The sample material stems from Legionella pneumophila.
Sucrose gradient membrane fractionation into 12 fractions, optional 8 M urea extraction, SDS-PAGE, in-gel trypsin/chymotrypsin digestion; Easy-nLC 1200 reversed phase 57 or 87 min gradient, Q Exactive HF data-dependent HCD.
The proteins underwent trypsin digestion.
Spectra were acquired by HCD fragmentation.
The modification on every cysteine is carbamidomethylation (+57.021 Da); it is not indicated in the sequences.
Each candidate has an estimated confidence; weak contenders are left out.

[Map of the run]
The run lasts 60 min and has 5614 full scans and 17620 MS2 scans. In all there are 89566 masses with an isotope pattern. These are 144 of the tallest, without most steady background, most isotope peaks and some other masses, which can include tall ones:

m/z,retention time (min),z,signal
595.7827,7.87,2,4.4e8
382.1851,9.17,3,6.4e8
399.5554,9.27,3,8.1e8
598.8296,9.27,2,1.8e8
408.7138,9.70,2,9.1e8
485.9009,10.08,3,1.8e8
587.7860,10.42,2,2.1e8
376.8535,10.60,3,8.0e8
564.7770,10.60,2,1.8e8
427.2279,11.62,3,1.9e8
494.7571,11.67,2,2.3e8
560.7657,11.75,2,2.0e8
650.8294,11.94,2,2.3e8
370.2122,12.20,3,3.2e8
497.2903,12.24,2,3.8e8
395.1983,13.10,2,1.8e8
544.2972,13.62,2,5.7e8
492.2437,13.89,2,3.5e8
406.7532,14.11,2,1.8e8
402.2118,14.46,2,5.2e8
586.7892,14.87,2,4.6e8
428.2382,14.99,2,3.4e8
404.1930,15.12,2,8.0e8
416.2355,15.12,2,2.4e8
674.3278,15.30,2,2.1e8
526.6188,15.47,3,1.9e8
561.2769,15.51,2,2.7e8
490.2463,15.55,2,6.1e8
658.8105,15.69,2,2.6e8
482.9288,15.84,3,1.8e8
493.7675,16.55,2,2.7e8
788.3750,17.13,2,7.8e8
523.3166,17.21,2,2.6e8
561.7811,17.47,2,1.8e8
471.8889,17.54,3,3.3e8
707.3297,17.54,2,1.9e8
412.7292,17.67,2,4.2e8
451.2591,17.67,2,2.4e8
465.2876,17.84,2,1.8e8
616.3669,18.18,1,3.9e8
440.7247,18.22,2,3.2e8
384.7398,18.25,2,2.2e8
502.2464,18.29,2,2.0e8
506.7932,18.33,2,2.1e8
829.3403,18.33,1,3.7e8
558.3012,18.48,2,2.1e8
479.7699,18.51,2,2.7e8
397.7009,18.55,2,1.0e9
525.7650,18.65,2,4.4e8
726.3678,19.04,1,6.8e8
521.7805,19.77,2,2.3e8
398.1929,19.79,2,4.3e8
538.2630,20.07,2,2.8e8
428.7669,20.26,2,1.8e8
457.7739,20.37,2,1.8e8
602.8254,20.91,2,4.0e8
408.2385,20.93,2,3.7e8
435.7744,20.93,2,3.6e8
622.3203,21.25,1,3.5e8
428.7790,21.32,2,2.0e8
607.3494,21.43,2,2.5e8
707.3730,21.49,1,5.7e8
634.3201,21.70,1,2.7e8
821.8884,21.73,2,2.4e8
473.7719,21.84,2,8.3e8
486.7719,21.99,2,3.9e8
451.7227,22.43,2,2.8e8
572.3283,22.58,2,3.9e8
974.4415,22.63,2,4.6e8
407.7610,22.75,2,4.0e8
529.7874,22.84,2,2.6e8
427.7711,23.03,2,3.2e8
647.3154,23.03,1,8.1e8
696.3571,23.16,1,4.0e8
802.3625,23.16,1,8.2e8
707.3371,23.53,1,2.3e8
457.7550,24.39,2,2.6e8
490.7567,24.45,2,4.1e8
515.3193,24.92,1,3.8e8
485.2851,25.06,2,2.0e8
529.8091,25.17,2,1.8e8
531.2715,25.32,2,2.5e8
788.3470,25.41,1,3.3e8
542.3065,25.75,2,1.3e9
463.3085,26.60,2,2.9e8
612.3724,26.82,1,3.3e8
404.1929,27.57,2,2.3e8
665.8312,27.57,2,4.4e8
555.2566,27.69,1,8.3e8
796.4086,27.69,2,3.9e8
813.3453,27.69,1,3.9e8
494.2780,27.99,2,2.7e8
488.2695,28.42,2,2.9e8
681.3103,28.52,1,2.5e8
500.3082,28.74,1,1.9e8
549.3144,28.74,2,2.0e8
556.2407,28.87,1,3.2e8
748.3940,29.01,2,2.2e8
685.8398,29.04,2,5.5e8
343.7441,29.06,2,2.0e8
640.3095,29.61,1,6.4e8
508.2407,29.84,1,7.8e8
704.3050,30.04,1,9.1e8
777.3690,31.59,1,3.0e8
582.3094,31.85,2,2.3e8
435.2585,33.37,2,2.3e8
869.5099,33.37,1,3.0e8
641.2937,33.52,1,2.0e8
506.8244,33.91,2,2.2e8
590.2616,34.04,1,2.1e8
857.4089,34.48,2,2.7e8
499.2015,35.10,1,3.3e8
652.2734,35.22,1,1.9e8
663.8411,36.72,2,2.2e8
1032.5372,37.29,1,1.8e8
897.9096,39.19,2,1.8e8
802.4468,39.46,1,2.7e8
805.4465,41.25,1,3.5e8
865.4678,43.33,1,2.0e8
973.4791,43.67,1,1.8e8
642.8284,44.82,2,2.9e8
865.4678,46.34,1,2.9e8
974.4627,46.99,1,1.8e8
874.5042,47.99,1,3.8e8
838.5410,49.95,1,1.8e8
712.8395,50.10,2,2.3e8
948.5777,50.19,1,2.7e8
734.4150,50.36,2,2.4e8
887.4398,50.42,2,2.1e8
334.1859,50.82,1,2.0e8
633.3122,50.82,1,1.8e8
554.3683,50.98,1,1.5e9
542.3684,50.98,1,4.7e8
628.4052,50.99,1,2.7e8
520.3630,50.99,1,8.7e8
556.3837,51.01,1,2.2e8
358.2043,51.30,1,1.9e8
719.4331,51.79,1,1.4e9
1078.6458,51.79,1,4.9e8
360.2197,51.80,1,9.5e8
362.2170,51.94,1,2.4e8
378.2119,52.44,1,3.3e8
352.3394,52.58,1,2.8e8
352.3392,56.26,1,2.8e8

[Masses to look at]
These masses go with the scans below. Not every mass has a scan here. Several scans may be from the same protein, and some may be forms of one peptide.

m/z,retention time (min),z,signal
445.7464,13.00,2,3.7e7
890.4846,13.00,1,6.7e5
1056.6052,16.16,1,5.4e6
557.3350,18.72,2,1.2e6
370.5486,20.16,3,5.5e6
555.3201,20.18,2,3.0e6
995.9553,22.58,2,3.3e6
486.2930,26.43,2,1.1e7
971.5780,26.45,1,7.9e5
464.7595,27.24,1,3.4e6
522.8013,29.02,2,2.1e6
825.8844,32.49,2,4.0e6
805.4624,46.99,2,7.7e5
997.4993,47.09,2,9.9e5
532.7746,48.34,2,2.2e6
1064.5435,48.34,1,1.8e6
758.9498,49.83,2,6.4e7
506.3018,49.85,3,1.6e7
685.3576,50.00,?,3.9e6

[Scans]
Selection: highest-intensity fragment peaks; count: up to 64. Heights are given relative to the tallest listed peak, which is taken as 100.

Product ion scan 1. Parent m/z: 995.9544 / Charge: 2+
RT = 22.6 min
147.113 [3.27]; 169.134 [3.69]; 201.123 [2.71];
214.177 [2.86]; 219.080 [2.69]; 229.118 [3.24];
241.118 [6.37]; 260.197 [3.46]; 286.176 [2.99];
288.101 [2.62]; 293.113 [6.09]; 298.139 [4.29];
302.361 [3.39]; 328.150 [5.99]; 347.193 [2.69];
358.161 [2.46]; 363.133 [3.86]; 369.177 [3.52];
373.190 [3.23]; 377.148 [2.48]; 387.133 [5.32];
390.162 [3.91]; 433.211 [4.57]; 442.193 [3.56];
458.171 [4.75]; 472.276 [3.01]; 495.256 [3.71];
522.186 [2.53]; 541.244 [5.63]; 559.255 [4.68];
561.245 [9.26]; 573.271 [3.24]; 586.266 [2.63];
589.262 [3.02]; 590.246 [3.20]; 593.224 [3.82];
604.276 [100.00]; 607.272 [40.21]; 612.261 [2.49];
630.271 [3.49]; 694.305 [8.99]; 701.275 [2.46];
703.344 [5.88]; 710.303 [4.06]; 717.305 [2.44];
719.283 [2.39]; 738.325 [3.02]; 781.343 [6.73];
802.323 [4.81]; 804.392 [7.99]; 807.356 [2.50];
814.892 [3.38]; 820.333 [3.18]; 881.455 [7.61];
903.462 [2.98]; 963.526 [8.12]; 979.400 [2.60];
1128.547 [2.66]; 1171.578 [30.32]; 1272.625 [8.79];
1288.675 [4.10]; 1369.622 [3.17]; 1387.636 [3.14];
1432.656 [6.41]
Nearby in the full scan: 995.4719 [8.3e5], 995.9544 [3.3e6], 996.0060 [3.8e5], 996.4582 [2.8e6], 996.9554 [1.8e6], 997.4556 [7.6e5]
Peptide matches:
  GTM[Oxidation]GPVCTPGNVTVPCEAK - 0.99
Protein: Major outer membrane protein (JBJ86_03440, A0AAN5SZX1)
Explained peaks: 147.113: y(1), 201.123: y(2)-NH3, 288.101: b(3)-H2O, 347.193: y(3), 363.133: b(4), 387.133: internal-PCE, 458.171: internal-PCEA, 495.256: b(6)-CH4SO, 541.244: b(6)-H2O, 559.255: b(6), 586.266: y(5)-H2O, 604.276: y(5), 701.275: b(7)-H2O, 703.344: y(6), 719.283: b(7), 802.323: b(8)-H2O, 804.392: y(7), 814.892: y(15)^2+, 820.333: b(8), 903.462: y(8), 1171.578: y(11), 1272.625: y(12), 1369.622: b(14)-H2O, 1387.636: b(14), 1432.656: y(13)

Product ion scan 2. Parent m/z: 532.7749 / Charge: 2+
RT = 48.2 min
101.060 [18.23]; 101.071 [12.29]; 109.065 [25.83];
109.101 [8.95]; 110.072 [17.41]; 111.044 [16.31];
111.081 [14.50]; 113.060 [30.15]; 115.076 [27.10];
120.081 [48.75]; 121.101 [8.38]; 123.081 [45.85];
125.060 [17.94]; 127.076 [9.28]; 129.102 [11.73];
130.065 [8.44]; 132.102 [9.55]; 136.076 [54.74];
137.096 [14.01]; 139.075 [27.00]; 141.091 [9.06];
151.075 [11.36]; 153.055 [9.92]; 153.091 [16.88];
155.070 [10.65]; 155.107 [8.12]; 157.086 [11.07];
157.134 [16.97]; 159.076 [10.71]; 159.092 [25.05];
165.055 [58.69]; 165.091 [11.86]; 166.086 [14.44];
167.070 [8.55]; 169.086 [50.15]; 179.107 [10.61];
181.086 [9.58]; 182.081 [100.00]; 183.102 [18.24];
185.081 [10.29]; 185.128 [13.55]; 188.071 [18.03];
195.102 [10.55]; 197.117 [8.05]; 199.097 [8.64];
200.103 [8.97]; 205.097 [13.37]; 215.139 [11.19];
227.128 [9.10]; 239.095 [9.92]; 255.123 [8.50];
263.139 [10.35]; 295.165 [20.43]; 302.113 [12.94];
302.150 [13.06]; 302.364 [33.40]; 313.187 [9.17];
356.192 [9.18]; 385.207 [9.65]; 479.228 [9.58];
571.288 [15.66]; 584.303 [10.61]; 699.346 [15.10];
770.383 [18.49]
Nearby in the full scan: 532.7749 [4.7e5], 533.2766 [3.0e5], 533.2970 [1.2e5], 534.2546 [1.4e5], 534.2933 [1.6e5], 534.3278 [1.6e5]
Peptide matches:
  WDLGVQALY - 0.98
Protein: Major outer membrane protein (JBJ86_03440, A0AAN5SZX1)
Explained peaks: 101.071: imm. Q, 136.076: imm. Y, 159.092: imm. W, 182.081: y(1), 295.165: y(2), 302.113: b(2), 313.187: internal-QAL, 356.192: internal-GVQA, 385.207: internal-DLGV, 571.288: b(5), 699.346: b(6), 770.383: b(7)

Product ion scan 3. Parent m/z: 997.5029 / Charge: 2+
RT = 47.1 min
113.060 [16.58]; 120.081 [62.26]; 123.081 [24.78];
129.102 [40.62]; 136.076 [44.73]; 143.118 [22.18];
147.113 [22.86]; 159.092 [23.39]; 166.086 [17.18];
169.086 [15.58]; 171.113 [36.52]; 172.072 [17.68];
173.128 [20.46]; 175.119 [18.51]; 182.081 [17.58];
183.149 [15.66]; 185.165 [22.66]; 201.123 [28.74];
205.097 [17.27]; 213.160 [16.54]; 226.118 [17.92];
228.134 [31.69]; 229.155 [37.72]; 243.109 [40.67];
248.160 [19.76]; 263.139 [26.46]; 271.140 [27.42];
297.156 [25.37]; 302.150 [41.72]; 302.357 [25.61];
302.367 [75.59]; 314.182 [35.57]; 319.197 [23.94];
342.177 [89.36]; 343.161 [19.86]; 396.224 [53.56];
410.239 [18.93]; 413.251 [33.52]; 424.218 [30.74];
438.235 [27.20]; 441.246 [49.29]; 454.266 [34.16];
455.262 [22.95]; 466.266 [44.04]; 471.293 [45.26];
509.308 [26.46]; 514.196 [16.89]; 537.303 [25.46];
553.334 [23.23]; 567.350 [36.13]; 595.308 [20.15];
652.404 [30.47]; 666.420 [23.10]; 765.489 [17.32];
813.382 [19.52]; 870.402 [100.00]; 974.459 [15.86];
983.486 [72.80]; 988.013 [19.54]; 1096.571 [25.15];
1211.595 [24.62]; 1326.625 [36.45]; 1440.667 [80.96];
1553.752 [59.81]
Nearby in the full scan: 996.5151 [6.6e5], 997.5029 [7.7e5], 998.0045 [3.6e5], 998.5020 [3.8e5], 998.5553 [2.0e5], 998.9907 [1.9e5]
Peptide matches:
  VAGNVLNDDILGSMEFATK - 0.99
Protein: Carbonic anhydrase (cynT_3, A0A2S6EMK1)
Explained peaks: 120.081: imm. F, 129.102: y(1)-H2O, 143.118: a(2), 147.113: y(1), 171.113: b(2), 172.072: internal-GN, 185.165: internal-VL-CO, 213.160: internal-VL, 228.134: b(3), 243.109: internal-AGN, 248.160: y(2), 271.140: internal-GNV, 314.182: a(4), 319.197: y(3), 342.177: b(4), 343.161: internal-LND, 413.251: a(5), 424.218: b(5)-NH3, 441.246: b(5), 466.266: y(4), 537.303: b(6)-NH3, 595.308: y(5), 813.382: y(7), 870.402: y(8), 983.486: y(9), 1096.571: y(10), 1211.595: y(11), 1326.625: y(12), 1440.667: y(13), 1553.752: y(14)

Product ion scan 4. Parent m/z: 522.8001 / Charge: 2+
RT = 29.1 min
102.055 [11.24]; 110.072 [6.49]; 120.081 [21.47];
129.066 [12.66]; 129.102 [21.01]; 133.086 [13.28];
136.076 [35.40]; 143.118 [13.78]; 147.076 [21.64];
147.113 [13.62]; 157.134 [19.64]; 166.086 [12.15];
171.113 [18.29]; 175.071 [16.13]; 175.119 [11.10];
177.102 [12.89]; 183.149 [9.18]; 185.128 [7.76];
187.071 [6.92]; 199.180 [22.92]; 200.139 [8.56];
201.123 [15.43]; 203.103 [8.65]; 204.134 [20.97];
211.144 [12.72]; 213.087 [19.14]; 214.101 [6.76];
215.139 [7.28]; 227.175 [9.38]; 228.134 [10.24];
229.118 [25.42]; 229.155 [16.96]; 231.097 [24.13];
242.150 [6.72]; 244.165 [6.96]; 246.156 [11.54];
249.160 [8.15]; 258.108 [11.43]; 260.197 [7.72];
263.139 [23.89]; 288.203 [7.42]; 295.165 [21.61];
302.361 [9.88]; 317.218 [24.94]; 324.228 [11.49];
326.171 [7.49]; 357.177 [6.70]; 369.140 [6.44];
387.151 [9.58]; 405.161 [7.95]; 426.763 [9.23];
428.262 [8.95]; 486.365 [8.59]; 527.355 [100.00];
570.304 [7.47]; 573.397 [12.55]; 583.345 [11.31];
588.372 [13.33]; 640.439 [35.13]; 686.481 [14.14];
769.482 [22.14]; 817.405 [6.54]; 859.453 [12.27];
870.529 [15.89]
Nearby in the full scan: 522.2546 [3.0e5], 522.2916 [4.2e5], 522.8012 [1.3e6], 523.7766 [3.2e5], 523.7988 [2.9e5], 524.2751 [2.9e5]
Peptide matches:
  SSTEIPILGK - 0.99
Protein: Carbonic anhydrase (cynT_3, A0A2S6EMK1)
Explained peaks: 102.055: imm. E, 129.102: y(1)-H2O, 147.076: a(2), 147.113: y(1), 175.071: b(2), 204.134: y(2), 258.108: b(3)-H2O, 317.218: y(3), 324.228: internal-IPI, 387.151: b(4)-H2O, 405.161: b(4), 426.763: y(8)-H2O^2+, 527.355: y(5), 640.439: y(6), 769.482: y(7), 870.529: y(8)

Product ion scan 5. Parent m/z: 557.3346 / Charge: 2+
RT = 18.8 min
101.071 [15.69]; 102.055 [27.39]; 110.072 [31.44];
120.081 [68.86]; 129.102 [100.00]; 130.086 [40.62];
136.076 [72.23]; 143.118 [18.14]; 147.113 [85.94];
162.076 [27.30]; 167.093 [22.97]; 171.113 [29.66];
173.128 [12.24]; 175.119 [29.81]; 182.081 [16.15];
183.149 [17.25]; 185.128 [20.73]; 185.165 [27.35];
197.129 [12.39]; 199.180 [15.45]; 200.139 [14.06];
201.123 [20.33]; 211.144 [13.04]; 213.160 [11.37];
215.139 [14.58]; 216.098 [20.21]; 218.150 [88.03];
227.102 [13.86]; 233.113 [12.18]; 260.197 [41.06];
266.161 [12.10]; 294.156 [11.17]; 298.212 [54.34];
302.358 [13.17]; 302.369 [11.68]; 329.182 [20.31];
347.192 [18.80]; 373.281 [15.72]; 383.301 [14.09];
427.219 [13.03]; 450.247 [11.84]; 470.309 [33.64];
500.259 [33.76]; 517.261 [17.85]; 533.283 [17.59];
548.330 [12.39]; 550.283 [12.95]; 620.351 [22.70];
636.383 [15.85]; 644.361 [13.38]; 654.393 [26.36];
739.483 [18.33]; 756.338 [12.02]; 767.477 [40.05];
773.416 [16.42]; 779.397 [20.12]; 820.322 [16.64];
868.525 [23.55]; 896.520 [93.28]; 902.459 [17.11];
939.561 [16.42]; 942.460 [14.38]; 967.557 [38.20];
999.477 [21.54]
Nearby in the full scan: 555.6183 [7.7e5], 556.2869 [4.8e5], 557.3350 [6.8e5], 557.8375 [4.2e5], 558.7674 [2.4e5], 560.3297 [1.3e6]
Peptide matches:
  RTIVPSLEAK - 0.99
Protein: Major outer membrane protein (JBJ86_03440, A0AAN5SZX1)
Explained peaks: 102.055: imm. E, 129.102: y(1)-H2O, 130.086: y(1)-NH3, 147.113: y(1), 200.139: y(2)-H2O, 201.123: y(2)-NH3, 218.150: y(2), 329.182: y(3)-H2O, 347.192: y(3), 427.219: internal-PSLE, 470.309: b(4), 548.330: parent-H2O^2+, 636.383: b(6)-H2O, 644.361: y(6), 654.393: b(6), 739.483: a(7), 767.477: b(7), 868.525: a(8), 896.520: b(8), 939.561: a(9), 967.557: b(9)

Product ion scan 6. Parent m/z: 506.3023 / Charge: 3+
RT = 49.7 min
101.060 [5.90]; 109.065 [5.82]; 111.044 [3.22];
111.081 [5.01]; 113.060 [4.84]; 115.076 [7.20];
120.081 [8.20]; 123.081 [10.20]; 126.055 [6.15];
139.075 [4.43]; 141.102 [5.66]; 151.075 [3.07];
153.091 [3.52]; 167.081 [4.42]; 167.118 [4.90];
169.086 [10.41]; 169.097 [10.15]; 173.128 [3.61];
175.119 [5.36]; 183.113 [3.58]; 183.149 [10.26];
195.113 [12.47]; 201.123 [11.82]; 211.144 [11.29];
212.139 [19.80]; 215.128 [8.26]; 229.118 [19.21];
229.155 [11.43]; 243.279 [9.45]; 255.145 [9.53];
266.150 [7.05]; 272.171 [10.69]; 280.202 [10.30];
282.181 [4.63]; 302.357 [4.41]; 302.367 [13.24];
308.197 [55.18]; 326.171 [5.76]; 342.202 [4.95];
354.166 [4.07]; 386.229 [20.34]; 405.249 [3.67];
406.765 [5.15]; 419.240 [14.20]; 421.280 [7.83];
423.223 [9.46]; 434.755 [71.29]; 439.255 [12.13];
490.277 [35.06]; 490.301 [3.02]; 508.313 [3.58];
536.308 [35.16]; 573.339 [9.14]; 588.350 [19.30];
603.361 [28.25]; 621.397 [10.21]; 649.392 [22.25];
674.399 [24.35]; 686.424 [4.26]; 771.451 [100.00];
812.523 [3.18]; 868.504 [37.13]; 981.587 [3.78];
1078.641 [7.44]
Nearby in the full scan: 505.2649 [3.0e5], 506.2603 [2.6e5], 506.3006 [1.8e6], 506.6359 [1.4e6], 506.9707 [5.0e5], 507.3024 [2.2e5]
Peptide matches:
  IDIPPLPPALAFPR - 0.99
Protein: a variant or close relative of Major outer membrane protein (JBJ86_03440, A0AAN5SZX1)
Explained peaks: 120.081: imm. F, 141.102: internal-PA-CO, 167.118: internal-PP-CO, 169.097: internal-PA, 175.119: y(1), 183.149: internal-IP-CO, 195.113: internal-PP, 201.123: a(2), 211.144: internal-IP, 229.118: b(2), 255.145: y(2)-NH3, 266.150: internal-PPA, 272.171: y(2), 282.181: internal-PAL, 308.197: internal-IPP, 326.171: internal-DIP, 342.202: b(3), 386.229: y(7)^2+, 405.249: internal-PPLP, 419.240: y(3), 421.280: internal-IPPL, 423.223: internal-DIPP, 434.755: y(8)^2+, 439.255: b(4), 490.277: y(4), 508.313: a(5), 536.308: b(5), 573.339: internal-PPLPPA, 588.350: y(11)^2+, 603.361: y(5), 621.397: a(6), 649.392: b(6), 674.399: y(6), 771.451: y(7), 868.504: y(8), 981.587: y(9), 1078.641: y(10)

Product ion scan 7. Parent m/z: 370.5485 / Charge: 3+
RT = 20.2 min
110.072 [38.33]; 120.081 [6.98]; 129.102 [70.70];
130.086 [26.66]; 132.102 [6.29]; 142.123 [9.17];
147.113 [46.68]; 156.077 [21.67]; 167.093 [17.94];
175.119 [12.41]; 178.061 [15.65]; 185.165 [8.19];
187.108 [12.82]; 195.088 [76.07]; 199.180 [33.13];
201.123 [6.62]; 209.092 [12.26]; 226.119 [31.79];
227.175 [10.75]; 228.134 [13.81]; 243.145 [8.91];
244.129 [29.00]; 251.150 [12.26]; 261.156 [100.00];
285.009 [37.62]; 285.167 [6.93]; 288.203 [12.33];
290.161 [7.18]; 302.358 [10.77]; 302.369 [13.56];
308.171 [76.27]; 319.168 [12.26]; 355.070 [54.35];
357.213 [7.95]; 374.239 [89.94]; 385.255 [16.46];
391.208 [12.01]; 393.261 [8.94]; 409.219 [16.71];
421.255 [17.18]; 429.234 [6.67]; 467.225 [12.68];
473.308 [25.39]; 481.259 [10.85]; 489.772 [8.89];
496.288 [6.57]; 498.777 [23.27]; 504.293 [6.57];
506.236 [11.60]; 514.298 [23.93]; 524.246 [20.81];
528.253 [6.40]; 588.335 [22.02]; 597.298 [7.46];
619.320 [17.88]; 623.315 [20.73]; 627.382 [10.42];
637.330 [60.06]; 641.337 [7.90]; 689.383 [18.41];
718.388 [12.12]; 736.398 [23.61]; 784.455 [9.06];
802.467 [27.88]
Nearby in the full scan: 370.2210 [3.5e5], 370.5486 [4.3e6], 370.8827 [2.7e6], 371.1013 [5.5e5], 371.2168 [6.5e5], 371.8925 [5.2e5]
Peptide matches:
  LGHLTDVINK - 0.99
Protein: Carbonic anhydrase (cynT_3, A0A2S6EMK1)
Explained peaks: 110.072: imm. H, 129.102: y(1)-H2O, 130.086: y(1)-NH3, 147.113: y(1), 167.093: internal-GH-CO, 195.088: internal-GH, 228.134: internal-IN, 243.145: y(2)-H2O, 244.129: y(2)-NH3, 251.150: internal-HL, 261.156: y(2), 290.161: b(3)-H2O, 308.171: b(3), 319.168: b(6)^2+, 357.213: y(3)-NH3, 374.239: y(3), 393.261: a(4), 409.219: internal-GHLT, 421.255: b(4), 429.234: internal-LTDV, 467.225: internal-HLTD, 473.308: y(4), 489.772: y(9)-H2O^2+, 498.777: y(9)^2+, 504.293: b(5)-H2O, 588.335: y(5), 619.320: b(6)-H2O, 637.330: b(6), 689.383: y(6), 718.388: b(7)-H2O, 736.398: b(7), 784.455: y(7)-H2O, 802.467: y(7)

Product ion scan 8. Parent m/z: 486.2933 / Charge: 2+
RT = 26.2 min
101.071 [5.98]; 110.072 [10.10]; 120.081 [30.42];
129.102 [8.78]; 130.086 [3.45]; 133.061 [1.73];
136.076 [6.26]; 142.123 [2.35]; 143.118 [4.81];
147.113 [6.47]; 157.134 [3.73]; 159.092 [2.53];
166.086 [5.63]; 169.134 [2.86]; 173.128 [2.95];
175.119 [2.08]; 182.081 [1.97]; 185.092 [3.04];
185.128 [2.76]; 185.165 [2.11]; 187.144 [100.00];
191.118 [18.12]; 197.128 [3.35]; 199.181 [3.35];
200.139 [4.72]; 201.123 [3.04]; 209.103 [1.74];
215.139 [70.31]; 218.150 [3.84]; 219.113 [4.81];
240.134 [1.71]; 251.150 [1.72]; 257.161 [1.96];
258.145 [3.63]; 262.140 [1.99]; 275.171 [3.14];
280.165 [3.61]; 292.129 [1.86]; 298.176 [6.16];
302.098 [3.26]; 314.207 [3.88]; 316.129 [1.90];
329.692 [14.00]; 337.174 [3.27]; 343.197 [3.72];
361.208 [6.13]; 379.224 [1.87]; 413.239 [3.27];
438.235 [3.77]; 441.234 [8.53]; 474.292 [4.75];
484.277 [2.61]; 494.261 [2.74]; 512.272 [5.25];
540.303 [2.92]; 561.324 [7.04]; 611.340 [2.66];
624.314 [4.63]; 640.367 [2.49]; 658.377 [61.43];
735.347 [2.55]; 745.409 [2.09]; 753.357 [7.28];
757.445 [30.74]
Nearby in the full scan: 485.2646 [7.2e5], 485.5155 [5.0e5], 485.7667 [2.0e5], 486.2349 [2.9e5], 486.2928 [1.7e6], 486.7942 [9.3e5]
Peptide matches:
  TIVPSLE[Methyl]AK - 0.90
Protein: Major outer membrane protein (JBJ86_03440, A0AAN5SZX1)
Explained peaks: 129.102: y(1)-H2O, 130.086: y(1)-NH3, 147.113: y(1), 185.092: internal-PS, 187.144: a(2), 197.128: b(2)-H2O, 200.139: y(2)-H2O, 201.123: y(2)-NH3, 215.139: b(2), 218.150: y(2), 280.165: internal-PSL-H2O, 298.176: internal-PSL, 314.207: b(3), 329.692: y(6)^2+, 343.197: y(3)-H2O, 361.208: y(3), 379.224: y(7)^2+, 441.234: internal-PSLE[Methyl], 474.292: y(4), 512.272: internal-PSLE[Methyl]A, 561.324: y(5), 640.367: y(6)-H2O, 658.377: y(6), 757.445: y(7)

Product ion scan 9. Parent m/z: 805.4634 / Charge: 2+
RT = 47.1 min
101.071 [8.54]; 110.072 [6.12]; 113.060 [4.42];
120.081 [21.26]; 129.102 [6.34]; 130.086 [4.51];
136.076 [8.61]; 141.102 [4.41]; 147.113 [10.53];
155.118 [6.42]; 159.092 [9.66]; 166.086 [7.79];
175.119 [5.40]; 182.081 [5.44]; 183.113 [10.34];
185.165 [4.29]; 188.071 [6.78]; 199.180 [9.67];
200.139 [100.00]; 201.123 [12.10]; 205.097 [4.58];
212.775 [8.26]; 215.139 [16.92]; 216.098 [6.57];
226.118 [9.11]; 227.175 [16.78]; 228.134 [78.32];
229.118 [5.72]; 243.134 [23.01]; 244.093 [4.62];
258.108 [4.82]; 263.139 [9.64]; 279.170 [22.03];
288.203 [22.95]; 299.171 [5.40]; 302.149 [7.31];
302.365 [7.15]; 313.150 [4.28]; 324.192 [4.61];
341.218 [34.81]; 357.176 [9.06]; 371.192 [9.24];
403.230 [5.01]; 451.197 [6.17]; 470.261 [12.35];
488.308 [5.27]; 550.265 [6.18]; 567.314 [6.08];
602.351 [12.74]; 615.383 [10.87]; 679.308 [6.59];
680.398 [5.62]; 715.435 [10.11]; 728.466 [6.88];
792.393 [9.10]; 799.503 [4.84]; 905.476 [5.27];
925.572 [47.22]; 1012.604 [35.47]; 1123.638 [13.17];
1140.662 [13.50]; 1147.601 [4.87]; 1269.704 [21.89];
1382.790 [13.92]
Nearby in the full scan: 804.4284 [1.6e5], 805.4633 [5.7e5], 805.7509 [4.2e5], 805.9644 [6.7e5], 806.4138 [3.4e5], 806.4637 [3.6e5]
Peptide matches:
  NILEQSPILNELVK - 0.99
Protein: Carbonic anhydrase (cynT_3, A0A2S6EMK1)
Explained peaks: 101.071: imm. Q, 129.102: y(1)-H2O, 130.086: y(1)-NH3, 147.113: y(1), 199.180: internal-IL-CO, 200.139: a(2), 215.139: internal-LE-CO, 216.098: internal-QS, 227.175: internal-IL, 228.134: b(2), 243.134: internal-LE, 244.093: internal-NE, 258.108: internal-EQ, 313.150: internal-QSP, 324.192: b(3)-NH3, 341.218: b(3), 357.176: internal-LNE, 371.192: internal-LEQ, 470.261: b(4), 488.308: y(4), 567.314: internal-PILNE, 602.351: y(5), 680.398: internal-PILNEL, 715.435: y(6), 925.572: y(8), 1012.604: y(9), 1123.638: y(10)-NH3, 1140.662: y(10), 1269.704: y(11), 1382.790: y(12)

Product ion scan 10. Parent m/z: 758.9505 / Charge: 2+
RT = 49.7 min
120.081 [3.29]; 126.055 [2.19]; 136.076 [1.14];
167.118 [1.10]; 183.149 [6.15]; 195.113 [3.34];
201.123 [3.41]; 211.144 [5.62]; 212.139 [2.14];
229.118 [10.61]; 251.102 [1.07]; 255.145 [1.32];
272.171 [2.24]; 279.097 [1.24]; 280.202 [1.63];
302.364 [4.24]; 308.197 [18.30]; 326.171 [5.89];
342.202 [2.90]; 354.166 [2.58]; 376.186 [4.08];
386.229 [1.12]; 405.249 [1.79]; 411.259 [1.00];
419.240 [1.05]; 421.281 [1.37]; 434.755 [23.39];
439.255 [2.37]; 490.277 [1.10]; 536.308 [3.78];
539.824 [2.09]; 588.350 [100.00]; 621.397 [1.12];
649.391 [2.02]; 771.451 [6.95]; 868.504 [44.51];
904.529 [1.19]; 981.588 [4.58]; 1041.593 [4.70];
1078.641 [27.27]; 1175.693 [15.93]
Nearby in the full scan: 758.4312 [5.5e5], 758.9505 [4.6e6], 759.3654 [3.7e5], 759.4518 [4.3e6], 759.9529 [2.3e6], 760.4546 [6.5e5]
The same neutral mass as scan 6, in a different charge state and at about the same time. The peaks in common include that scan's y(4), y(7), y(7)^2+, y(8), y(8)^2+, y(9), y(10) and y(11)^2+.
Peptide matches:
  IDIPPLPPALAFPR - 0.99
Protein: a variant or close relative of Major outer membrane protein (JBJ86_03440, A0AAN5SZX1)
Explained peaks: 120.081: imm. F, 167.118: internal-PP-CO, 183.149: internal-IP-CO, 195.113: internal-PP, 201.123: a(2), 211.144: internal-IP, 229.118: b(2), 255.145: y(2)-NH3, 272.171: y(2), 308.197: internal-IPP, 326.171: internal-DIP, 342.202: b(3), 386.229: y(7)^2+, 405.249: internal-PPLP, 411.259: a(4), 419.240: y(3), 421.281: internal-IPPL, 434.755: y(8)^2+, 439.255: b(4), 490.277: y(4), 536.308: b(5), 539.824: y(10)^2+, 588.350: y(11)^2+, 621.397: a(6), 649.391: b(6), 771.451: y(7), 868.504: y(8), 981.588: y(9), 1078.641: y(10), 1175.693: y(11)

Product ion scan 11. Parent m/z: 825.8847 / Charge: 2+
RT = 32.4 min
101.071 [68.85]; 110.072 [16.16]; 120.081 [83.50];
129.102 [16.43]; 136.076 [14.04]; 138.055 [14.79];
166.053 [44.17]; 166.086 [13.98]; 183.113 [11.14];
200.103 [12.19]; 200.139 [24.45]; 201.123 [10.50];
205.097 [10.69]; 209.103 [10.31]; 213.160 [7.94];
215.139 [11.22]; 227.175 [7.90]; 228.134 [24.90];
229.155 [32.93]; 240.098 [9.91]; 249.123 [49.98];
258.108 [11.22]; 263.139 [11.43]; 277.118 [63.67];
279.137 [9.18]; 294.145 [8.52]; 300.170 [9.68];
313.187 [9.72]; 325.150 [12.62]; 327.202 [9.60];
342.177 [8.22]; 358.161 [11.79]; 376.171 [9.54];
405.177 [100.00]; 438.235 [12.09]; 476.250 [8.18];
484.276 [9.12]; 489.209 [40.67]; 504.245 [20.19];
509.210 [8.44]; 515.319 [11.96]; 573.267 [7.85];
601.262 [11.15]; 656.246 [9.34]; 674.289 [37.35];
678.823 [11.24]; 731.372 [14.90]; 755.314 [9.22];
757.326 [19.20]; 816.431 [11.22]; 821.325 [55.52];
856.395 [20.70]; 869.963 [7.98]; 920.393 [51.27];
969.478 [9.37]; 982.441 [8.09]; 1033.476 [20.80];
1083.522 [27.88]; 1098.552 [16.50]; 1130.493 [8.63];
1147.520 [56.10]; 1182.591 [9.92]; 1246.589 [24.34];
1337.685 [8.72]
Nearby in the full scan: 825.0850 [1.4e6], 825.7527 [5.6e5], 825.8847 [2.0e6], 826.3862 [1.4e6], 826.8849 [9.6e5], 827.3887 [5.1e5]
Peptide matches:
  FEQVNLVM[Oxidation]GQHADF - 0.99
Protein: Major outer membrane protein (JBJ86_03440, A0AAN5SZX1)
Explained peaks: 101.071: imm. Q, 110.072: imm. H, 120.081: imm. F, 166.086: y(1), 200.139: internal-QV-CO, 209.103: internal-HA, 213.160: internal-LV, 228.134: internal-QV, 240.098: internal-EQ-H2O, 249.123: a(2), 258.108: internal-EQ, 277.118: b(2), 327.202: internal-VNL, 342.177: internal-QVN, 405.177: b(3), 476.250: a(4), 489.209: y(4), 504.245: b(4), 601.262: b(5)-NH3, 674.289: y(6), 678.823: y(12)-H2O^2+, 731.372: b(6), 757.326: y(7)-CH4SO, 821.325: y(7), 856.395: y(8)-CH4SO, 920.393: y(8), 969.478: y(9)-CH4SO, 1033.476: y(9), 1083.522: y(10)-CH4SO, 1098.552: b(10)-CH4SO, 1130.493: y(10)-NH3, 1147.520: y(10), 1182.591: y(11)-CH4SO, 1246.589: y(11)

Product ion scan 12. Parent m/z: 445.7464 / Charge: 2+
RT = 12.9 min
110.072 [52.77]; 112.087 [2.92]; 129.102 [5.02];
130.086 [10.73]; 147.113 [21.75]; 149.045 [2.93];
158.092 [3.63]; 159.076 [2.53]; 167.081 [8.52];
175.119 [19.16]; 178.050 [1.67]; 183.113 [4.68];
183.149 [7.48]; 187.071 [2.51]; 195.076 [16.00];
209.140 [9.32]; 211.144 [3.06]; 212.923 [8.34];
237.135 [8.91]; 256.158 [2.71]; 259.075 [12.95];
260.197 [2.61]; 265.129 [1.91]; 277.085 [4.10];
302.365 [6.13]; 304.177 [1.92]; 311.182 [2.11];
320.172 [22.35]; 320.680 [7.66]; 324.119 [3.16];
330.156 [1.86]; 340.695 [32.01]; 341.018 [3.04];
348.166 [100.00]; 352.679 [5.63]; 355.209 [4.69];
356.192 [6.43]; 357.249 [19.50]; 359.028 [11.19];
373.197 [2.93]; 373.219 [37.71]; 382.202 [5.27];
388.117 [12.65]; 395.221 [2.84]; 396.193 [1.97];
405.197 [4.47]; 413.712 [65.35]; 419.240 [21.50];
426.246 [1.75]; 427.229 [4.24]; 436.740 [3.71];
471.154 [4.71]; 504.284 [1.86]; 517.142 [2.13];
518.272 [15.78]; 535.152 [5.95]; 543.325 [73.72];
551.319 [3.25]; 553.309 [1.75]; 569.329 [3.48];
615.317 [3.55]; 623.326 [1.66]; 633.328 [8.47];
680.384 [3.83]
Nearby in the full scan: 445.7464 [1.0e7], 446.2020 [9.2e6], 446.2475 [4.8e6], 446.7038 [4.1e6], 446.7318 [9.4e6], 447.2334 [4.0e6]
Peptide matches:
  [Gln->pyro-Glu]-QVHVAPTR - 0.99
Protein: Major outer membrane protein (JBJ86_03440, A0AAN5SZX1)
Explained peaks: 110.072: imm. H, 112.087: imm. R-NH3, 158.092: y(1)-NH3, 175.119: y(1), 183.113: a(2), 209.140: internal-VH-CO, 237.135: internal-VH, 320.172: a(3), 330.156: b(3)-H2O, 340.695: y(6)^2+, 348.166: b(3), 355.209: y(3)-H2O, 356.192: y(3)-NH3, 373.219: y(3), 426.246: y(4)-H2O, 427.229: y(4)-NH3, 436.740: parent-H2O^2+, 518.272: b(5), 543.325: y(5), 680.384: y(6)

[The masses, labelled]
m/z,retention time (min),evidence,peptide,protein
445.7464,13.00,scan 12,[Gln->pyro-Glu]-QVHVAPTR,Major outer membrane protein (A0AAN5SZX1)
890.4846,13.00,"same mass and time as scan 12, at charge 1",[Gln->pyro-Glu]-QVHVAPTR,Major outer membrane protein (A0AAN5SZX1)
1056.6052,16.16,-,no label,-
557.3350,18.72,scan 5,RTIVPSLEAK,Major outer membrane protein (A0AAN5SZX1)
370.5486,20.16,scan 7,LGHLTDVINK,Carbonic anhydrase (A0A2S6EMK1)
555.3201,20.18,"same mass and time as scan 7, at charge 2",LGHLTDVINK,Carbonic anhydrase (A0A2S6EMK1)
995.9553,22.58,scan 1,GTM[Oxidation]GPVCTPGNVTVPCEAK,Major outer membrane protein (A0AAN5SZX1)
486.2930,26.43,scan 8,TIVPSLE[Methyl]AK,Major outer membrane protein (A0AAN5SZX1)
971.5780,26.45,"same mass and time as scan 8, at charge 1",TIVPSLE[Methyl]AK,Major outer membrane protein (A0AAN5SZX1)
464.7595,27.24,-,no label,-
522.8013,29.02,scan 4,SSTEIPILGK,Carbonic anhydrase (A0A2S6EMK1)
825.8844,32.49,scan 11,FEQVNLVM[Oxidation]GQHADF,Major outer membrane protein (A0AAN5SZX1)
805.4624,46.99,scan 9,NILEQSPILNELVK,Carbonic anhydrase (A0A2S6EMK1)
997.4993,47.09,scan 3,VAGNVLNDDILGSMEFATK,Carbonic anhydrase (A0A2S6EMK1)
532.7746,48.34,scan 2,WDLGVQALY,Major outer membrane protein (A0AAN5SZX1)
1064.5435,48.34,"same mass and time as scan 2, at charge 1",WDLGVQALY,Major outer membrane protein (A0AAN5SZX1)
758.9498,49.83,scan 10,IDIPPLPPALAFPR,a variant or close relative of Major outer membrane protein (A0AAN5SZX1)
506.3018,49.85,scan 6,IDIPPLPPALAFPR,a variant or close relative of Major outer membrane protein (A0AAN5SZX1)
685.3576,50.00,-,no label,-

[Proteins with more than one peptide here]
- Scans 1, 2, 5, 6, 8, 10, 11 and 12: 7 peptides of Major outer membrane protein (JBJ86_03440, A0AAN5SZX1) or of its close relatives.
- Scans 3, 4, 7 and 9: 4 peptides of Carbonic anhydrase (cynT_3, A0A2S6EMK1). These scans cover residues 25-34, 113-131, 158-167 and 204-217 of its 246 residues.